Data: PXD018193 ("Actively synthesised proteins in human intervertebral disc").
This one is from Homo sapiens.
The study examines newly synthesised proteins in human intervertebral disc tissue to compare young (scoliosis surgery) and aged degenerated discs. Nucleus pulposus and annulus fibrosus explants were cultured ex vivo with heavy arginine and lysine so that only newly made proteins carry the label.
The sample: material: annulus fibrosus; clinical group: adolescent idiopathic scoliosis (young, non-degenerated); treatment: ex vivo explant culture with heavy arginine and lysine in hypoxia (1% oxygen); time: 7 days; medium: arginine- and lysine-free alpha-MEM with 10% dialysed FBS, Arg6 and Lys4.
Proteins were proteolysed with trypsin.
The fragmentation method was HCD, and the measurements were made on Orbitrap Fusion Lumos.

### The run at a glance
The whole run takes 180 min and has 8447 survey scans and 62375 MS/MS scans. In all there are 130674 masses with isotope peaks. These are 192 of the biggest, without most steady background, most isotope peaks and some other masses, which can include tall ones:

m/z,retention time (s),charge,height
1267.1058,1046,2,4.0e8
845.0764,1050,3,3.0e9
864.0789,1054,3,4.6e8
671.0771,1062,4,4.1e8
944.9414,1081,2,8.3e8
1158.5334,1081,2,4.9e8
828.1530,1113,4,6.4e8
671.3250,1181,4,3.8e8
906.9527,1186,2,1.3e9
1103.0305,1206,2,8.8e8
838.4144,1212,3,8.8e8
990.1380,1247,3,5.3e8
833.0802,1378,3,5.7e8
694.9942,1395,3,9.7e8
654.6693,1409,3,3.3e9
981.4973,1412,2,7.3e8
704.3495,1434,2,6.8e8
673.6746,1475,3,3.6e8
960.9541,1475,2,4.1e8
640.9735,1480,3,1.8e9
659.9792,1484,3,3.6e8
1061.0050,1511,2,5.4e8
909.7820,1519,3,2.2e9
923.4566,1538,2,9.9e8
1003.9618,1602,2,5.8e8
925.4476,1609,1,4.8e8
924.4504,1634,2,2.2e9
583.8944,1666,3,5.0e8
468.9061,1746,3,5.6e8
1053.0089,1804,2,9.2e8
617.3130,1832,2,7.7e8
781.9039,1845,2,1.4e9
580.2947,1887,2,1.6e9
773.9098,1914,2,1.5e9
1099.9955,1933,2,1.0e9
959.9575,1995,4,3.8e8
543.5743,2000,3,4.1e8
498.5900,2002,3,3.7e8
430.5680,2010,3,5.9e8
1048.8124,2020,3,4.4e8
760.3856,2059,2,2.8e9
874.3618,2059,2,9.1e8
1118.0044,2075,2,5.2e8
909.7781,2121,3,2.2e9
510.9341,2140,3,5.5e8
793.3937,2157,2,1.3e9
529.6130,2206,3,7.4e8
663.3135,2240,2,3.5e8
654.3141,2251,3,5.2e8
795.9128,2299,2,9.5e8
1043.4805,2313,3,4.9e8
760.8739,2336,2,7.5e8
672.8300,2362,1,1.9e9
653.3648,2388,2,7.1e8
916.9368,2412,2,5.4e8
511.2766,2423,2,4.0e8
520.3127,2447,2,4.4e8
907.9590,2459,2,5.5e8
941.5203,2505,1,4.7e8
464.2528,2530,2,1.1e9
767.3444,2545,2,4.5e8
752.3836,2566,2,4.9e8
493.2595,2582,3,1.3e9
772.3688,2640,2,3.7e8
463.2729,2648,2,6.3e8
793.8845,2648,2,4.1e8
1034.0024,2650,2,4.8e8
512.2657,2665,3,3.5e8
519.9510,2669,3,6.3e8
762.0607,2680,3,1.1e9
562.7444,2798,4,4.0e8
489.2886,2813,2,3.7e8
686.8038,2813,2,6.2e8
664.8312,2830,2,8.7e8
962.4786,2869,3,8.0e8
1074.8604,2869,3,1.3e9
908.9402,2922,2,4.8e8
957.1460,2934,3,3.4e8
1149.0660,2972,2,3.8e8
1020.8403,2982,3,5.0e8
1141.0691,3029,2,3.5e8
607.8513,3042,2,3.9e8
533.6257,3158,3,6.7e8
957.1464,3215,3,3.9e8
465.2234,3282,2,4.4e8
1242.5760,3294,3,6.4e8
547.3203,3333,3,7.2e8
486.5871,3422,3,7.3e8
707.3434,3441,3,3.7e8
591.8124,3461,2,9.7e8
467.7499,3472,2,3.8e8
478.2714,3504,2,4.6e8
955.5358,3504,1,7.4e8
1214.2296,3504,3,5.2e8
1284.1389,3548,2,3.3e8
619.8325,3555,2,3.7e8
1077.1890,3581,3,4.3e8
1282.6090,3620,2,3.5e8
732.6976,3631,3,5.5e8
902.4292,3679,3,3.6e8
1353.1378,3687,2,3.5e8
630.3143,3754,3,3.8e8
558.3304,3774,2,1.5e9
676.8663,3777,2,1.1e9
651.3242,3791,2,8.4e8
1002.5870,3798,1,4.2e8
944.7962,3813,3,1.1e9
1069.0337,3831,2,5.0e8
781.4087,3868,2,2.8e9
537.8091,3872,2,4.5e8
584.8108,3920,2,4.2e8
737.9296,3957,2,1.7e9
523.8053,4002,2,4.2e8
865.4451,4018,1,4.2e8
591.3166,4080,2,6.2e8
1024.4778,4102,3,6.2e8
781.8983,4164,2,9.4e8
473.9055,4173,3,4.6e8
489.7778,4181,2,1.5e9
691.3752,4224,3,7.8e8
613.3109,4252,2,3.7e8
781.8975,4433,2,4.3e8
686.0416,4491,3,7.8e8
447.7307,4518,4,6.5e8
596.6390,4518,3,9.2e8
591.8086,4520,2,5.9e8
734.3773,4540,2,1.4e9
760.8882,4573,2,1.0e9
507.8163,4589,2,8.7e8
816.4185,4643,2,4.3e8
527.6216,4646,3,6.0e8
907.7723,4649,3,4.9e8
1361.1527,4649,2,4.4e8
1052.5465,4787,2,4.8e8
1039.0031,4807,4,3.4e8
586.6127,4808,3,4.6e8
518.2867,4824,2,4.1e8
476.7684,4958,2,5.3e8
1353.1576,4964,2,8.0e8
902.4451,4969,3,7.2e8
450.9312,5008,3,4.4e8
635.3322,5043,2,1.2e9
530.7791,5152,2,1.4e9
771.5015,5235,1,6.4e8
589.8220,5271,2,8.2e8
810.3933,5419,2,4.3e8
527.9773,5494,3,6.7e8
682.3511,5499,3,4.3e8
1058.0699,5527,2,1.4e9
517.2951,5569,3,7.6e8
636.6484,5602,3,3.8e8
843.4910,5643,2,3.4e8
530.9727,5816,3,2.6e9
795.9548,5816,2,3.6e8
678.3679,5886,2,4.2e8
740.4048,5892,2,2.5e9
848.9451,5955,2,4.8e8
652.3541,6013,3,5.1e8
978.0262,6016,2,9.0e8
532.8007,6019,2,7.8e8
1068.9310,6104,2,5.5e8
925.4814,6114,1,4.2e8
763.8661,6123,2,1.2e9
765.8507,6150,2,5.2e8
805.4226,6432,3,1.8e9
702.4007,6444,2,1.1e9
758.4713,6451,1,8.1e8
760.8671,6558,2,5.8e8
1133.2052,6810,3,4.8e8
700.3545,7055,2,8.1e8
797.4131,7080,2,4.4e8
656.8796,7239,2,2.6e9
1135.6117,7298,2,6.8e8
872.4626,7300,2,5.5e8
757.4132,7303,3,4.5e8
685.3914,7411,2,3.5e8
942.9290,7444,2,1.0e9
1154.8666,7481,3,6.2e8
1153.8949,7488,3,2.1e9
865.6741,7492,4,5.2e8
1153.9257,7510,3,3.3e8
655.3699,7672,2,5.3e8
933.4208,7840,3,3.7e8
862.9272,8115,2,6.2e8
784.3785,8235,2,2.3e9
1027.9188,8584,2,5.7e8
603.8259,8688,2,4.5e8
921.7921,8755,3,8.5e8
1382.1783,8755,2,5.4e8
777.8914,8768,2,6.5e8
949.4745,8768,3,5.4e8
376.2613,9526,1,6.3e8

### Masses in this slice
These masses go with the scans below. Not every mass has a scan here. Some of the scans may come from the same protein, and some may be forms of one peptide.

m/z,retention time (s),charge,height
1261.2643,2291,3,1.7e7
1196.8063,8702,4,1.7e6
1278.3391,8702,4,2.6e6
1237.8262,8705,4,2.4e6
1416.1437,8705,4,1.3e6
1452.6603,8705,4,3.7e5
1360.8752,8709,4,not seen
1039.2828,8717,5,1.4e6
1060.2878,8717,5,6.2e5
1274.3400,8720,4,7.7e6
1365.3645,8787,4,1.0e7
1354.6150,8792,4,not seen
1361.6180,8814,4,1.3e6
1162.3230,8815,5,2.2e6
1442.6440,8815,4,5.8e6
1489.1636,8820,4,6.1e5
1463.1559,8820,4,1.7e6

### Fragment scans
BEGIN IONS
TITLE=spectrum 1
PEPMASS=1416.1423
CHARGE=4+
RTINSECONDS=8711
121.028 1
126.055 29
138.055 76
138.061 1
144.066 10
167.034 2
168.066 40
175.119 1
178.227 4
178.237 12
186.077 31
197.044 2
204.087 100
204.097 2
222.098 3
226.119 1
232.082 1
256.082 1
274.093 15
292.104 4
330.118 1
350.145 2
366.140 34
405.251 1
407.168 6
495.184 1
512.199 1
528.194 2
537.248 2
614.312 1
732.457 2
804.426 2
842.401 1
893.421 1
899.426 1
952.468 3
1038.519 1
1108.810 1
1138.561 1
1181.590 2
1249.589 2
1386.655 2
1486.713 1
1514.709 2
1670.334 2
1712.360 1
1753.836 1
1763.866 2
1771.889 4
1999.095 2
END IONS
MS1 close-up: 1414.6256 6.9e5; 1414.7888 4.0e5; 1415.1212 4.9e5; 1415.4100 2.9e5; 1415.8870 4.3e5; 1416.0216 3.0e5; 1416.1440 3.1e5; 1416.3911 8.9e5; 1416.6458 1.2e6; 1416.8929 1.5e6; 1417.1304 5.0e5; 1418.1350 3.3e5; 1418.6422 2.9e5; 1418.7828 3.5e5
Explained peaks: 138.06 is HexNAc fragment oxonium, 144.07 is HexNAc fragment oxonium, 168.07 is HexNAc-2H2O oxonium, 175.12 is y1, 186.08 is HexNAc-H2O oxonium, 204.09 is HexNAc oxonium, 366.14 is HexHexNAc oxonium, 512.20 is HexHexNAcFuc oxonium, 528.19 is Hex2HexNAc oxonium, 537.25 is y5, 893.42 is y8, 952.47 is y16²⁺, 1038.52 is y18²⁺, 1181.59 is Y1³⁺, 1249.59 is y11, 1386.66 is y12, 1514.71 is y13, 1670.33 is Y0²⁺, 1771.89 is Y1²⁺
Possible sequences:
* VPNNALEGLENLTALYLQHNEIQEVGSSMR, glycosylated (about 2321 Da of glycan, composition uncertain), taking the precursor as the M+1 isotope peak 90%

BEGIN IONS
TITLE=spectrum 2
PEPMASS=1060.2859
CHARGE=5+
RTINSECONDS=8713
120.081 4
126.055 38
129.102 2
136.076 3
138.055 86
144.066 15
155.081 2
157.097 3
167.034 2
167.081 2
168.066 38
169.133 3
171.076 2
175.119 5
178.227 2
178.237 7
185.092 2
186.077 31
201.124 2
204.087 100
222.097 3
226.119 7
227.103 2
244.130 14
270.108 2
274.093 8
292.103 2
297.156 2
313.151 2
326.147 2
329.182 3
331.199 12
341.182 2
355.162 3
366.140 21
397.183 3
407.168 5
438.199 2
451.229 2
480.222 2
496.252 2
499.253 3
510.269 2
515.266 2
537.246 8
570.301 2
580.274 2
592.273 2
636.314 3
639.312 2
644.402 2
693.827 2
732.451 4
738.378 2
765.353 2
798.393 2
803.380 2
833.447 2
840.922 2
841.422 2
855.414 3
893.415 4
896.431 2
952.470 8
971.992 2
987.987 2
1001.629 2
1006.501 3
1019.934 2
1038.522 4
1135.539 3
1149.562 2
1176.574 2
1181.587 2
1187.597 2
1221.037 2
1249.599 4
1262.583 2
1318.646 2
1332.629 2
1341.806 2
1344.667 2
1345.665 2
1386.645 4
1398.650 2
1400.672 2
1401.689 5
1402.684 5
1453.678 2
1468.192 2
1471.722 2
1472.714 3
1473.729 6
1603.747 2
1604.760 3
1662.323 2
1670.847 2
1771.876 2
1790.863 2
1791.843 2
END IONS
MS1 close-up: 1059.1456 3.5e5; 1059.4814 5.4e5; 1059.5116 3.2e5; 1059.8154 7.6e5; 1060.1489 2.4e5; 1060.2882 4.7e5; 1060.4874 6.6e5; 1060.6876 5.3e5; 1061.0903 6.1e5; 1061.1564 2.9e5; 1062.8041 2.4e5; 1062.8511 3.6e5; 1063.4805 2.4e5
Explained peaks: nothing assigned
Possible sequences: unassigned

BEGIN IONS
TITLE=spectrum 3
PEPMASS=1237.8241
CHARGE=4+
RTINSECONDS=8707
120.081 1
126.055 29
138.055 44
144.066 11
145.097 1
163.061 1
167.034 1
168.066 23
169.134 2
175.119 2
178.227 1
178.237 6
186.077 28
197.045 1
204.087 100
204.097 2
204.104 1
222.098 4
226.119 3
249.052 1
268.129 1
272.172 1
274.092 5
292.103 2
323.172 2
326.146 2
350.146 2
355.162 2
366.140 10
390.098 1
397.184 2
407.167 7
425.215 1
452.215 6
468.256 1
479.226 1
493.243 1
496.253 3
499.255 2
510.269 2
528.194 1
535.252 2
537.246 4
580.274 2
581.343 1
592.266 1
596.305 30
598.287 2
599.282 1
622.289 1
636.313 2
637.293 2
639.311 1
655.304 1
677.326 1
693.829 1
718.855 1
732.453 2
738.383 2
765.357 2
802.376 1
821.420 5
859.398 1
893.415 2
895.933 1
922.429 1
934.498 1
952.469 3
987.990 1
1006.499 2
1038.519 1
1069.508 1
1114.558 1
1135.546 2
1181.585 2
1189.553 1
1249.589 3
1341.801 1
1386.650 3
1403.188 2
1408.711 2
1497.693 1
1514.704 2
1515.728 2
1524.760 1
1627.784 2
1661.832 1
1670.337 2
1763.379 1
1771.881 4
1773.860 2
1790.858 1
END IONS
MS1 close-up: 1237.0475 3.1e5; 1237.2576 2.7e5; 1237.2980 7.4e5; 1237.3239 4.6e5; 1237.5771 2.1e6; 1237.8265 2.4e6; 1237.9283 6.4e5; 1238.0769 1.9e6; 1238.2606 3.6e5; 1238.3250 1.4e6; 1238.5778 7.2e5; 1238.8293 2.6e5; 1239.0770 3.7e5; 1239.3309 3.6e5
Explained peaks: 138.06 is HexNAc fragment oxonium, 144.07 is HexNAc fragment oxonium, 168.07 is HexNAc-2H2O oxonium, 169.13 is a2, 175.12 is y1, 186.08 is HexNAc-H2O oxonium, 204.09 is HexNAc oxonium, 326.15 is PNN internal, 366.14 is HexHexNAc oxonium, 397.18 is PNNA internal, 425.22 is b4, 468.26 is a5, 479.23 is b5-NH3, 496.25 is b5, 510.27 is PNNAL internal, 528.19 is Hex2HexNAc oxonium, 537.25 is y5, 636.31 is y6, 639.31 is PNNALE internal, 693.83 is y12²⁺, 738.38 is b7, 765.36 is y7, 893.42 is y8, 895.93 is y15²⁺, 952.47 is y16²⁺, 987.99 is y17²⁺, 1006.50 is y9, 1038.52 is y18²⁺, 1135.55 is y10, 1181.59 is Y1³⁺, 1249.59 is y11, 1386.65 is y12, 1497.69 is y13-NH3, 1514.70 is y13, 1627.78 is y14, 1670.34 is Y0²⁺, 1771.88 is Y1²⁺, 1790.86 is y15
Possible sequences:
* VPNNALEGLENLTALYLQHNEIQEVGSSMR, glycosylated (about 1607 Da of glycan, composition uncertain), taking the precursor as the M+2 isotope peak 90%

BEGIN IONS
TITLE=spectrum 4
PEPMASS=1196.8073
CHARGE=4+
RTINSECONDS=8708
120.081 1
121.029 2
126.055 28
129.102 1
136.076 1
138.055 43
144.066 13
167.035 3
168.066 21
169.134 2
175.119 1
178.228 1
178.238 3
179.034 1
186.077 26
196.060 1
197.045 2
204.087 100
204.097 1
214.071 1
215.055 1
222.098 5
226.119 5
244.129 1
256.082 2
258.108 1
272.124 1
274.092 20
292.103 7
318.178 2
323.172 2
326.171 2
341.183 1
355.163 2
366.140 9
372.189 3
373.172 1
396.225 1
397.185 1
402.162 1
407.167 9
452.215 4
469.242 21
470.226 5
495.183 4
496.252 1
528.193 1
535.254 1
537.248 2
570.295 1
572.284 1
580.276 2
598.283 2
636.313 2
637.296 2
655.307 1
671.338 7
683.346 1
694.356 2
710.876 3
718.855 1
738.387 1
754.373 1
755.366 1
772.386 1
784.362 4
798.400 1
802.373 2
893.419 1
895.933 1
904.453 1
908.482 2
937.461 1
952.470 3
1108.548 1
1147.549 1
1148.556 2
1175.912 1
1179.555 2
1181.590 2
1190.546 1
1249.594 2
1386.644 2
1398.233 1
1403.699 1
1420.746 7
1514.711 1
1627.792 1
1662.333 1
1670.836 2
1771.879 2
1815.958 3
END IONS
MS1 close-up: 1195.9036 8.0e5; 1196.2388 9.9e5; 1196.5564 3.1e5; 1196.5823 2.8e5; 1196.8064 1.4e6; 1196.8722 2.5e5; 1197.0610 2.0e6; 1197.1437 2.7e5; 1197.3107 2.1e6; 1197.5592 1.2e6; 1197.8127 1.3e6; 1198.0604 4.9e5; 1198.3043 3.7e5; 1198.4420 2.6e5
Explained peaks: nothing assigned
Possible sequences: unknown

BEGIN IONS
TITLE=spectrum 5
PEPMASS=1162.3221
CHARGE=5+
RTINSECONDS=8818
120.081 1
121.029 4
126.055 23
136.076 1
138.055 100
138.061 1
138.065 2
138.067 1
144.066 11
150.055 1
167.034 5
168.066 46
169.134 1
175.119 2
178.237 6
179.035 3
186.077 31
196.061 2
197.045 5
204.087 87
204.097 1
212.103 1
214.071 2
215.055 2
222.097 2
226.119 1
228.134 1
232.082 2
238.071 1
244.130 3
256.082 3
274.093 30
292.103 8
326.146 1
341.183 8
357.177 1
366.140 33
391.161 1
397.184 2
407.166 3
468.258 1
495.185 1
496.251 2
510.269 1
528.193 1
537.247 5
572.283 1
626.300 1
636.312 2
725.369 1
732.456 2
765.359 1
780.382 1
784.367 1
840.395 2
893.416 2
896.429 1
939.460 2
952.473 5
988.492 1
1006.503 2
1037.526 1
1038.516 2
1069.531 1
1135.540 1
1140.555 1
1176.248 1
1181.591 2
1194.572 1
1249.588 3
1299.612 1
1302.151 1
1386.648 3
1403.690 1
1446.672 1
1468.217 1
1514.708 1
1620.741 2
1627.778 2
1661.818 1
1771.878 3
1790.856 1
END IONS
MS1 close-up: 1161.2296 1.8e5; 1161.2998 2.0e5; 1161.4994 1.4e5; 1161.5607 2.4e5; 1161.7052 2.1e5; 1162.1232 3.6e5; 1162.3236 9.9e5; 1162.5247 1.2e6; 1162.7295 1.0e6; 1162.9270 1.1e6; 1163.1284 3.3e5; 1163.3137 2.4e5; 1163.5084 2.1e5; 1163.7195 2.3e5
Explained peaks: nothing assigned
Possible sequences: not identified

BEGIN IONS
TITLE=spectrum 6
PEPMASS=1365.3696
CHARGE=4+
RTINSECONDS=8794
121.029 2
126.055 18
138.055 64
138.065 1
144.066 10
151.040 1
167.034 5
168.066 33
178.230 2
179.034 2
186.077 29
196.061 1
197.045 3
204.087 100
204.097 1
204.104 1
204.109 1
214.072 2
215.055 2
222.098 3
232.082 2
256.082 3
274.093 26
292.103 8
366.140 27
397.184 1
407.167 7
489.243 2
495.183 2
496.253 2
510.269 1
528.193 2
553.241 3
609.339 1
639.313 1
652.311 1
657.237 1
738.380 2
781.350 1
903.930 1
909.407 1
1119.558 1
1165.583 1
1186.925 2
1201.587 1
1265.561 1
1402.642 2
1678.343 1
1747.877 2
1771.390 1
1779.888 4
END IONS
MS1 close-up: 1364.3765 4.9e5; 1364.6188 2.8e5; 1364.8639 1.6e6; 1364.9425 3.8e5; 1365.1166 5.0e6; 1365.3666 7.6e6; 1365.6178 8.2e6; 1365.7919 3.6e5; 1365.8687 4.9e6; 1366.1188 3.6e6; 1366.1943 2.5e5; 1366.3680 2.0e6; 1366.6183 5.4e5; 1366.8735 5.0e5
Explained peaks: 138.06 is HexNAc fragment oxonium, 144.07 is HexNAc fragment oxonium, 168.07 is HexNAc-2H2O oxonium, 186.08 is HexNAc-H2O oxonium, 204.09 is HexNAc oxonium, 366.14 is HexHexNAc oxonium, 397.18 is PNNA internal, 489.24 is y5-CH4SO, 496.25 is b5, 510.27 is PNNAL internal, 528.19 is Hex2HexNAc oxonium, 553.24 is y5, 609.34 is b6, 639.31 is PNNALE internal, 652.31 is y6, 738.38 is b7, 781.35 is y7, 903.93 is y15²⁺, 909.41 is y8, 1186.93 is Y1³⁺, 1201.59 is y11-CH4SO, 1402.64 is y12, 1678.34 is Y0²⁺, 1779.89 is Y1²⁺
Possible sequences:
* VPNNALEGLENLTALYLQHNEIQEVGSSM[+15.9949]R plus an N-glycan near 2102 Da; its composition is open, taking the precursor as the M+1 isotope peak 90%

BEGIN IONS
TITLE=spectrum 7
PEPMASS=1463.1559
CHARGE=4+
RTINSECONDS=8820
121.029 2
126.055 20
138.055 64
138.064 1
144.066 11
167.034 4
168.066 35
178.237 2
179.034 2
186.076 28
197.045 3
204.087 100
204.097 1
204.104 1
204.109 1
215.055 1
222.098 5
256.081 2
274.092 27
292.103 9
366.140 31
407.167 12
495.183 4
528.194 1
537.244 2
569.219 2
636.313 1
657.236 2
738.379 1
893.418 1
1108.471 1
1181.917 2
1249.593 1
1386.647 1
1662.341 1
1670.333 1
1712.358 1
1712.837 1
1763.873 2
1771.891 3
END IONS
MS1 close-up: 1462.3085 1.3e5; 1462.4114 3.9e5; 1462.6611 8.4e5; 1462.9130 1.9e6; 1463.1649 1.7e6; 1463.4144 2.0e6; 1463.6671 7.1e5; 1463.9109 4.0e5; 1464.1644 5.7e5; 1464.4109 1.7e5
Explained peaks: 138.06 is HexNAc fragment oxonium, 144.07 is HexNAc fragment oxonium, 168.07 is HexNAc-2H2O oxonium, 186.08 is HexNAc-H2O oxonium, 204.09 is HexNAc oxonium, 366.14 is HexHexNAc oxonium, 528.19 is Hex2HexNAc oxonium, 537.24 is y5, 636.31 is y6, 738.38 is b7, 893.42 is y8, 1249.59 is y11, 1386.65 is y12, 1670.33 is Y0²⁺, 1771.89 is Y1²⁺
Possible sequences:
* VPNNALEGLENLTALYLQHNEIQEVGSSMR, glycosylated (about 2508 Da of glycan, composition uncertain), taking the precursor as the M+2 isotope peak 90%

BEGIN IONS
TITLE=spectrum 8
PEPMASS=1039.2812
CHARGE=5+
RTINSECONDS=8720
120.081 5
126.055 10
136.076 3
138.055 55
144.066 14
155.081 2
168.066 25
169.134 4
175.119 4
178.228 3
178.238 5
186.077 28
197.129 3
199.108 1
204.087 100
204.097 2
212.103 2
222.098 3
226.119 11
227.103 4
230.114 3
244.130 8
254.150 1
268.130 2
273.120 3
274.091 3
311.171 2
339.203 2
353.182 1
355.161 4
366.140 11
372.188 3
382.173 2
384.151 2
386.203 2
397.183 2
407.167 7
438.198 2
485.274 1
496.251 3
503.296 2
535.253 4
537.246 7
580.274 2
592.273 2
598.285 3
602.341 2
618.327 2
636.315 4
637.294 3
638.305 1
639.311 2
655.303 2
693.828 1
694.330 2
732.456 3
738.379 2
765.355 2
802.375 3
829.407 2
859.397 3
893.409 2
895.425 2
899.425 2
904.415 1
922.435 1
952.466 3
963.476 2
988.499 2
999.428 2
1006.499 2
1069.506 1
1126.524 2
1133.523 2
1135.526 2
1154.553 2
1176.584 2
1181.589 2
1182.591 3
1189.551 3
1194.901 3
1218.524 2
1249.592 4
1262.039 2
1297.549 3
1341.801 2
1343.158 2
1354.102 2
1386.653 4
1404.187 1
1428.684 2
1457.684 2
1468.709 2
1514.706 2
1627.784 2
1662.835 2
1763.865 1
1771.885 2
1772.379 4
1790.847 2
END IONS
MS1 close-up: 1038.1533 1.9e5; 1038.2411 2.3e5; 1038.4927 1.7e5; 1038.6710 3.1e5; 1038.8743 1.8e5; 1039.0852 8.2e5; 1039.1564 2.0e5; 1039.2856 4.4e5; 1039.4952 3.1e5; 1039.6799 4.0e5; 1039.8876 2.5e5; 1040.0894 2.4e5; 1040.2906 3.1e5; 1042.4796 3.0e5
Explained peaks: nothing assigned
Possible sequences: unknown

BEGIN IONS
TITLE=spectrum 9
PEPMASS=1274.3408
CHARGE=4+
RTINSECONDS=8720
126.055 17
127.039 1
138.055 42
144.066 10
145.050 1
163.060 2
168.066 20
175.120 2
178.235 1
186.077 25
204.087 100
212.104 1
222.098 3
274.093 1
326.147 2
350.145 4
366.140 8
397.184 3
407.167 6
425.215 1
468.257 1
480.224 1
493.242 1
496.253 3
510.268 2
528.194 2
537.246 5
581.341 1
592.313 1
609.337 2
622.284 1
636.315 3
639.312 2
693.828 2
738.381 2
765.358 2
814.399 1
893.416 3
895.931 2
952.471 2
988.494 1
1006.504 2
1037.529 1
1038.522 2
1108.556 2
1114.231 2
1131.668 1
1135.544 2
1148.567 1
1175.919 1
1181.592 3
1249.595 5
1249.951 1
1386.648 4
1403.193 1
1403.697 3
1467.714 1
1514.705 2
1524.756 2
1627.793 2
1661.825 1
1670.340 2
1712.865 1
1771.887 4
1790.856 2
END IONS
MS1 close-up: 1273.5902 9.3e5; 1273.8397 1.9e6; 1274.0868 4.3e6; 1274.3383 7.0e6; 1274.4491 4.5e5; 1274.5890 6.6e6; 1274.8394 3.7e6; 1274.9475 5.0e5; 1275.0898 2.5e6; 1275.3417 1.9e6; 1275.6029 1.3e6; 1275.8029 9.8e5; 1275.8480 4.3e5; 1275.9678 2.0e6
Explained peaks: 138.06 is HexNAc fragment oxonium, 144.07 is HexNAc fragment oxonium, 168.07 is HexNAc-2H2O oxonium, 175.12 is y1, 186.08 is HexNAc-H2O oxonium, 204.09 is HexNAc oxonium, 212.10 is PN internal, 326.15 is PNN internal, 366.14 is HexHexNAc oxonium, 397.18 is PNNA internal, 425.22 is b4, 468.26 is a5, 480.22 is y4, 496.25 is b5, 510.27 is PNNAL internal, 528.19 is Hex2HexNAc oxonium, 537.25 is y5, 581.34 is a6, 592.31 is b6-NH3, 609.34 is b6, 636.32 is y6, 639.31 is PNNALE internal, 693.83 is y12²⁺, 738.38 is b7, 765.36 is y7, 814.40 is y14²⁺, 893.42 is y8, 895.93 is y15²⁺, 952.47 is y16²⁺, 988.49 is y9-H2O, 1006.50 is y9, 1037.53 is b10, 1038.52 is y18²⁺, 1135.54 is y10, 1181.59 is Y1³⁺, 1249.60 is y11, 1386.65 is y12, 1514.71 is y13, 1627.79 is y14, 1670.34 is Y0²⁺, 1771.89 is Y1²⁺, 1790.86 is y15
Possible sequences:
* VPNNALEGLENLTALYLQHNEIQEVGSSMR, glycosylated (about 1753 Da of glycan, composition uncertain), taking the precursor as the M+2 isotope peak 90%

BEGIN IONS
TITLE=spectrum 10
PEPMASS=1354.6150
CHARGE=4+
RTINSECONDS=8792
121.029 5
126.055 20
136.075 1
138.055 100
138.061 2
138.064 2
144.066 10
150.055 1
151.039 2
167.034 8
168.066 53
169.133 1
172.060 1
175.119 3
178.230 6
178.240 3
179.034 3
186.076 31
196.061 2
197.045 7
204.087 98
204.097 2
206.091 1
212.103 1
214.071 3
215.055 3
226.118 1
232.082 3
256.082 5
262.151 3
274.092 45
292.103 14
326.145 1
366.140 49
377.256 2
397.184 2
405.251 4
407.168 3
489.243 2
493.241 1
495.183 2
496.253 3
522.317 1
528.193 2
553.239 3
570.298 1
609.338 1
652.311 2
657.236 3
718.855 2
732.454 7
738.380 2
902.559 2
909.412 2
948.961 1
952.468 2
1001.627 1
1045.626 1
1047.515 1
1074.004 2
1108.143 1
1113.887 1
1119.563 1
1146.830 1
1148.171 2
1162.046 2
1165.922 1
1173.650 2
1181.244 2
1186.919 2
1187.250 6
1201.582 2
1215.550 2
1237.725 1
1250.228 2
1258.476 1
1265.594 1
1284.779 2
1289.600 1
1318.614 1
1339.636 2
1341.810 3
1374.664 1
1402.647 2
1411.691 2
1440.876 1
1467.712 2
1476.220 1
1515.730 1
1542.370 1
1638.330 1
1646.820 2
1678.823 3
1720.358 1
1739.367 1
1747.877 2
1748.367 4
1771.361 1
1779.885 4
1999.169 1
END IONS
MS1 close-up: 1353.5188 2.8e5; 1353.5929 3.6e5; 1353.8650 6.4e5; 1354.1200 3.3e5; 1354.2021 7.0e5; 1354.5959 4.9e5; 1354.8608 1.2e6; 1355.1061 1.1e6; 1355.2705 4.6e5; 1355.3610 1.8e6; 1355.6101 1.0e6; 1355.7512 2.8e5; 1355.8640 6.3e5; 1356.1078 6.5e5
Explained peaks: nothing assigned
Possible sequences: not identified

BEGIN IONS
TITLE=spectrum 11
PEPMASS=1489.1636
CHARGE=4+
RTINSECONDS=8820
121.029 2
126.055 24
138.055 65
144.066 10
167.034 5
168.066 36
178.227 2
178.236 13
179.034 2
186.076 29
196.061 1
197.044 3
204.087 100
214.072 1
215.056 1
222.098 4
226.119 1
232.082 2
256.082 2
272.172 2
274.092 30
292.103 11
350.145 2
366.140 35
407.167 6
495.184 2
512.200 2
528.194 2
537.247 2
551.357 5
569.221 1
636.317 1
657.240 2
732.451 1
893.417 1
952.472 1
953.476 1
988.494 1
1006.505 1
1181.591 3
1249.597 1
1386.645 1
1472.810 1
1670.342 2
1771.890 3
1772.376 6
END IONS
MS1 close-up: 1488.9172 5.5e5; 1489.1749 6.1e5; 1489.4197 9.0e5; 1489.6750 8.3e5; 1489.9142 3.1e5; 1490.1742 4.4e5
Explained peaks: 138.06 is HexNAc fragment oxonium, 144.07 is HexNAc fragment oxonium, 168.07 is HexNAc-2H2O oxonium, 186.08 is HexNAc-H2O oxonium, 204.09 is HexNAc oxonium, 274.09 is NeuAc-H2O oxonium, 292.10 is NeuAc oxonium, 366.14 is HexHexNAc oxonium, 512.20 is HexHexNAcFuc oxonium, 528.19 is Hex2HexNAc oxonium, 537.25 is y5, 636.32 is y6, 657.24 is HexHexNAcNeuAc oxonium, 893.42 is y8, 952.47 is y16²⁺, 988.49 is y9-H2O, 1006.51 is y9, 1181.59 is Y1³⁺, 1249.60 is y11, 1386.65 is y12, 1670.34 is Y0²⁺, 1771.89 is Y1²⁺
Possible sequences:
* VPNNALEGLENLTALYLQHNEIQEVGSSMR carrying about 2612 Da of N-glycan of unsettled composition, taking the precursor as the M+2 isotope peak 90%

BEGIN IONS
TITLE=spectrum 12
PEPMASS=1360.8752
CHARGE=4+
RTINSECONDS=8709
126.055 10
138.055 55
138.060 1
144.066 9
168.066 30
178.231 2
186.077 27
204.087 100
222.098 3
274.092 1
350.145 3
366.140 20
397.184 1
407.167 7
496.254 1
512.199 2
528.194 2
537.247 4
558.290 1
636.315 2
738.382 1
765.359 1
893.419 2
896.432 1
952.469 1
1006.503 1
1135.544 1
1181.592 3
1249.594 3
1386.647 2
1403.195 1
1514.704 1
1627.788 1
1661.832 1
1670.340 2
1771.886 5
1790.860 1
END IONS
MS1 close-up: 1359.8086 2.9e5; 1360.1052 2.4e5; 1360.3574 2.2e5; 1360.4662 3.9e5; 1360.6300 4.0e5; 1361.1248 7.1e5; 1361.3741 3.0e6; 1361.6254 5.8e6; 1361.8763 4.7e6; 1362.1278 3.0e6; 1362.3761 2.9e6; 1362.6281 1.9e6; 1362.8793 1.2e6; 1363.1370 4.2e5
Explained peaks: 138.06 is HexNAc fragment oxonium, 144.07 is HexNAc fragment oxonium, 168.07 is HexNAc-2H2O oxonium, 186.08 is HexNAc-H2O oxonium, 204.09 is HexNAc oxonium, 274.09 is NeuAc-H2O oxonium, 366.14 is HexHexNAc oxonium, 397.18 is PNNA internal, 496.25 is b5, 512.20 is HexHexNAcFuc oxonium, 528.19 is Hex2HexNAc oxonium, 537.25 is y5, 636.32 is y6, 738.38 is b7, 765.36 is y7, 893.42 is y8, 952.47 is y16²⁺, 1006.50 is y9, 1135.54 is y10, 1181.59 is Y1³⁺, 1249.59 is y11, 1386.65 is y12, 1514.70 is y13, 1627.79 is y14, 1670.34 is Y0²⁺, 1771.89 is Y1²⁺, 1790.86 is y15
Possible sequences:
* VPNNALEGLENLTALYLQHNEIQEVGSSMR, glycosylated (about 2101 Da of glycan, composition uncertain) 90%

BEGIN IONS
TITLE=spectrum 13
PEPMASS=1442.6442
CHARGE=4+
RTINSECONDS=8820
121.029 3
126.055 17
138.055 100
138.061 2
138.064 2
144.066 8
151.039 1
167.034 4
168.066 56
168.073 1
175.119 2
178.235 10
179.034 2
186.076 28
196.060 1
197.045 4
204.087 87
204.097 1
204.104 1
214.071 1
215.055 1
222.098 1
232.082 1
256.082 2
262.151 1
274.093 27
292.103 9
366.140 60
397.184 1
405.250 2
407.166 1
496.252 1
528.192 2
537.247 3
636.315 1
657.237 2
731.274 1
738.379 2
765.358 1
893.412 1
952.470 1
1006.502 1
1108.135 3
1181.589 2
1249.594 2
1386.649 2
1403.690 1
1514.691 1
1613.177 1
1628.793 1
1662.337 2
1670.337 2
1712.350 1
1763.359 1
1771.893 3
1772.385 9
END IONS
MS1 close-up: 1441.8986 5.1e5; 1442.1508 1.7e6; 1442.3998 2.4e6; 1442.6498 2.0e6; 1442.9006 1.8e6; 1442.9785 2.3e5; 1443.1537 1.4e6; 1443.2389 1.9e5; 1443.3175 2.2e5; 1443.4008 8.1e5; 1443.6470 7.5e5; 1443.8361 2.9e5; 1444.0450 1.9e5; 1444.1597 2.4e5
Explained peaks: 138.06 is HexNAc fragment oxonium, 144.07 is HexNAc fragment oxonium, 168.07 is HexNAc-2H2O oxonium, 175.12 is y1, 186.08 is HexNAc-H2O oxonium, 204.09 is HexNAc oxonium, 366.14 is HexHexNAc oxonium, 397.18 is PNNA internal, 496.25 is b5, 528.19 is Hex2HexNAc oxonium, 537.25 is y5, 636.32 is y6, 738.38 is b7, 765.36 is y7, 893.41 is y8, 952.47 is y16²⁺, 1006.50 is y9, 1181.59 is Y1³⁺, 1249.59 is y11, 1386.65 is y12, 1514.69 is y13, 1670.34 is Y0²⁺, 1771.89 is Y1²⁺, 1772.39 is Y1²⁺ 13C
Possible sequences:
* VPNNALEGLENLTALYLQHNEIQEVGSSMR carrying about 2426 Da of N-glycan of unsettled composition, taking the precursor as the M+2 isotope peak 90%

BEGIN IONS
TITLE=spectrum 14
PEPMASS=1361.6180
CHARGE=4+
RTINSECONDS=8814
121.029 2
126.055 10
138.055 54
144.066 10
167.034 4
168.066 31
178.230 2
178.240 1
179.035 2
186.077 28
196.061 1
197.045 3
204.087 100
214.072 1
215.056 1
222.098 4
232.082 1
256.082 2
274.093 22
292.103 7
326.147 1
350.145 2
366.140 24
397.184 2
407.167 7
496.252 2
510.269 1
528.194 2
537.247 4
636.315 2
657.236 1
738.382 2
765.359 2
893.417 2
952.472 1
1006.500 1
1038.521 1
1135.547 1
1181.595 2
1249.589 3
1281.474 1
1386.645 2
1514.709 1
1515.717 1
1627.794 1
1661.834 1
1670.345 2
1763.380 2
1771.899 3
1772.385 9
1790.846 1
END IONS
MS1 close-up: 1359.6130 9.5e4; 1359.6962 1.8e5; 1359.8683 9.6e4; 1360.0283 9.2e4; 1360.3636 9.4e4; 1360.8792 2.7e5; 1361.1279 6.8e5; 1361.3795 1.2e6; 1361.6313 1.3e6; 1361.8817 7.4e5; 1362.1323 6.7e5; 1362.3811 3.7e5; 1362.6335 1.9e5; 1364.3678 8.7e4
Explained peaks: 138.06 is HexNAc fragment oxonium, 144.07 is HexNAc fragment oxonium, 168.07 is HexNAc-2H2O oxonium, 186.08 is HexNAc-H2O oxonium, 204.09 is HexNAc oxonium, 326.15 is PNN internal, 366.14 is HexHexNAc oxonium, 397.18 is PNNA internal, 496.25 is b5, 510.27 is PNNAL internal, 528.19 is Hex2HexNAc oxonium, 537.25 is y5, 636.32 is y6, 738.38 is b7, 765.36 is y7, 893.42 is y8, 952.47 is y16²⁺, 1006.50 is y9, 1038.52 is y18²⁺, 1135.55 is y10, 1181.60 is Y1³⁺, 1249.59 is y11, 1386.65 is y12, 1514.71 is y13, 1515.72 is y13 13C, 1627.79 is y14, 1670.35 is Y0²⁺, 1790.85 is y15
Possible sequences:
* VPNNALEGLENLTALYLQHNEIQEVGSSMR plus an N-glycan near 2102 Da; its composition is open, taking the precursor as the M+2 isotope peak 90%

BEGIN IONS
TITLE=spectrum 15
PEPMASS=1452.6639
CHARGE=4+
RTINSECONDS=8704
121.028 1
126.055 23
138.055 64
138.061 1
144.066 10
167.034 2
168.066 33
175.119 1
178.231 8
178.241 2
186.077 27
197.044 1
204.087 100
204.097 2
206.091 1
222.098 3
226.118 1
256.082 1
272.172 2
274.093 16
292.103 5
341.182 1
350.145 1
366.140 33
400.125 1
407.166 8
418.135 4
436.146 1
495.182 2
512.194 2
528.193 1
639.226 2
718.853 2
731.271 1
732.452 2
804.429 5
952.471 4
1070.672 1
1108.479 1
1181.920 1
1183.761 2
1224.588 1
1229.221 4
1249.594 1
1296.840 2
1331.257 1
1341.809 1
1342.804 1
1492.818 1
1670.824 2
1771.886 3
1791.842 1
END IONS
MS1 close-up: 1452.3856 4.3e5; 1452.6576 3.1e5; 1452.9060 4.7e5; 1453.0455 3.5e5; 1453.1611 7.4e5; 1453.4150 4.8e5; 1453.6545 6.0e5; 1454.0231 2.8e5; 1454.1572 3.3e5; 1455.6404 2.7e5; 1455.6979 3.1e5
Explained peaks: nothing assigned
Possible sequences: not identified

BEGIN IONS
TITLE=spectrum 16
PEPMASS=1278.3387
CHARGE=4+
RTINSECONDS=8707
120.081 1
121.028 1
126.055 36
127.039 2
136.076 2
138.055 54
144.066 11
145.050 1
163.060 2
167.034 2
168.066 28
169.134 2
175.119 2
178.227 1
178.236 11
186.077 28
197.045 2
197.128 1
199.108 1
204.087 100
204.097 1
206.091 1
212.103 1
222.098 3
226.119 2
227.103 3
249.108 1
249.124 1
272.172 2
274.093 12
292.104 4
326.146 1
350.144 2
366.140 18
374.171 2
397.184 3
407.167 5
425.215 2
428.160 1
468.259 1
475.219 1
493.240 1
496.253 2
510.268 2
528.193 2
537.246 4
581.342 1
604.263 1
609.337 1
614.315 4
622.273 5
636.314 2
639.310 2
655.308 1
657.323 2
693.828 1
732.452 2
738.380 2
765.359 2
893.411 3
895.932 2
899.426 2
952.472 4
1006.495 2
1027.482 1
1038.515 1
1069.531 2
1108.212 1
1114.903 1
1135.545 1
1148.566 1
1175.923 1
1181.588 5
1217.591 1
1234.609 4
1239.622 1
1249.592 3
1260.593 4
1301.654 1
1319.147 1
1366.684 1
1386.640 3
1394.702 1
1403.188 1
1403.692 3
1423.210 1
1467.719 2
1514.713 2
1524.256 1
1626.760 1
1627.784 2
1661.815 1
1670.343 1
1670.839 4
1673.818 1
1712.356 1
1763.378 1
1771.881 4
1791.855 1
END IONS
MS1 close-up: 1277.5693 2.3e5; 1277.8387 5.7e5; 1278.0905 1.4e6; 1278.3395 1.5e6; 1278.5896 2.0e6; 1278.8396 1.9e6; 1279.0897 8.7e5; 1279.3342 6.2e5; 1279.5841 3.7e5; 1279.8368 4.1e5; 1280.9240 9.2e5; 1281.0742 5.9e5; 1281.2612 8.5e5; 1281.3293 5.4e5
Explained peaks: 136.08 is immonium Y, 138.06 is HexNAc fragment oxonium, 144.07 is HexNAc fragment oxonium, 168.07 is HexNAc-2H2O oxonium, 169.13 is a2, 175.12 is y1, 186.08 is HexNAc-H2O oxonium, 197.13 is b2, 204.09 is HexNAc oxonium, 212.10 is PN internal, 326.15 is PNN internal, 366.14 is HexHexNAc oxonium, 397.18 is PNNA internal, 425.22 is b4, 468.26 is a5, 496.25 is b5, 510.27 is PNNAL internal, 528.19 is Hex2HexNAc oxonium, 537.25 is y5, 581.34 is a6, 609.34 is b6, 636.31 is y6, 639.31 is PNNALE internal, 693.83 is y12²⁺, 738.38 is b7, 765.36 is y7, 893.41 is y8, 895.93 is y15²⁺, 952.47 is y16²⁺, 1006.50 is y9, 1038.52 is y18²⁺, 1135.55 is y10, 1181.59 is Y1³⁺, 1249.59 is y11, 1301.65 is y23²⁺, 1386.64 is y12, 1514.71 is y13, 1627.78 is y14, 1670.34 is Y0²⁺, 1670.84 is Y0²⁺ 13C, 1771.88 is Y1²⁺
Possible sequences:
* VPNNALEGLENLTALYLQHNEIQEVGSSMR carrying about 1769 Da of N-glycan of unsettled composition, taking the precursor as the M+2 isotope peak 90%

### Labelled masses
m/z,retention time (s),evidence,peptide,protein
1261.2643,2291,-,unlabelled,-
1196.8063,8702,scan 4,unlabelled,-
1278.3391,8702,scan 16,"VPNNALEGLENLTALYLQHNEIQEVGSSMR with an N-glycan of about 1769 Da, composition not settled, taking the precursor as the M+2 isotope peak",FMOD
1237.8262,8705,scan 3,"VPNNALEGLENLTALYLQHNEIQEVGSSMR with an N-glycan of about 1607 Da, composition not settled, taking the precursor as the M+2 isotope peak",FMOD
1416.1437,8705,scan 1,"VPNNALEGLENLTALYLQHNEIQEVGSSMR carrying about 2321 Da of N-glycan of unsettled composition, taking the precursor as the M+1 isotope peak",FMOD
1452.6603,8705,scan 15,unlabelled,-
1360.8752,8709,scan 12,VPNNALEGLENLTALYLQHNEIQEVGSSMR carrying about 2101 Da of N-glycan of unsettled composition,FMOD
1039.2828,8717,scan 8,unlabelled,-
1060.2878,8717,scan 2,unlabelled,-
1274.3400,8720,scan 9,"VPNNALEGLENLTALYLQHNEIQEVGSSMR carrying about 1753 Da of N-glycan of unsettled composition, taking the precursor as the M+2 isotope peak",FMOD
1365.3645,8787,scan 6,"VPNNALEGLENLTALYLQHNEIQEVGSSM[+15.9949]R carrying about 2102 Da of N-glycan of unsettled composition, taking the precursor as the M+1 isotope peak",FMOD
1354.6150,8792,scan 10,unlabelled,-
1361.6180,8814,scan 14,"VPNNALEGLENLTALYLQHNEIQEVGSSMR carrying about 2102 Da of N-glycan of unsettled composition, taking the precursor as the M+2 isotope peak",FMOD
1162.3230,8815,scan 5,unlabelled,-
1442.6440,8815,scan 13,"VPNNALEGLENLTALYLQHNEIQEVGSSMR plus an N-glycan near 2426 Da; its composition is open, taking the precursor as the M+2 isotope peak",FMOD
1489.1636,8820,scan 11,"VPNNALEGLENLTALYLQHNEIQEVGSSMR carrying about 2612 Da of N-glycan of unsettled composition, taking the precursor as the M+2 isotope peak",FMOD
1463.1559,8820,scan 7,"VPNNALEGLENLTALYLQHNEIQEVGSSMR carrying about 2508 Da of N-glycan of unsettled composition, taking the precursor as the M+2 isotope peak",FMOD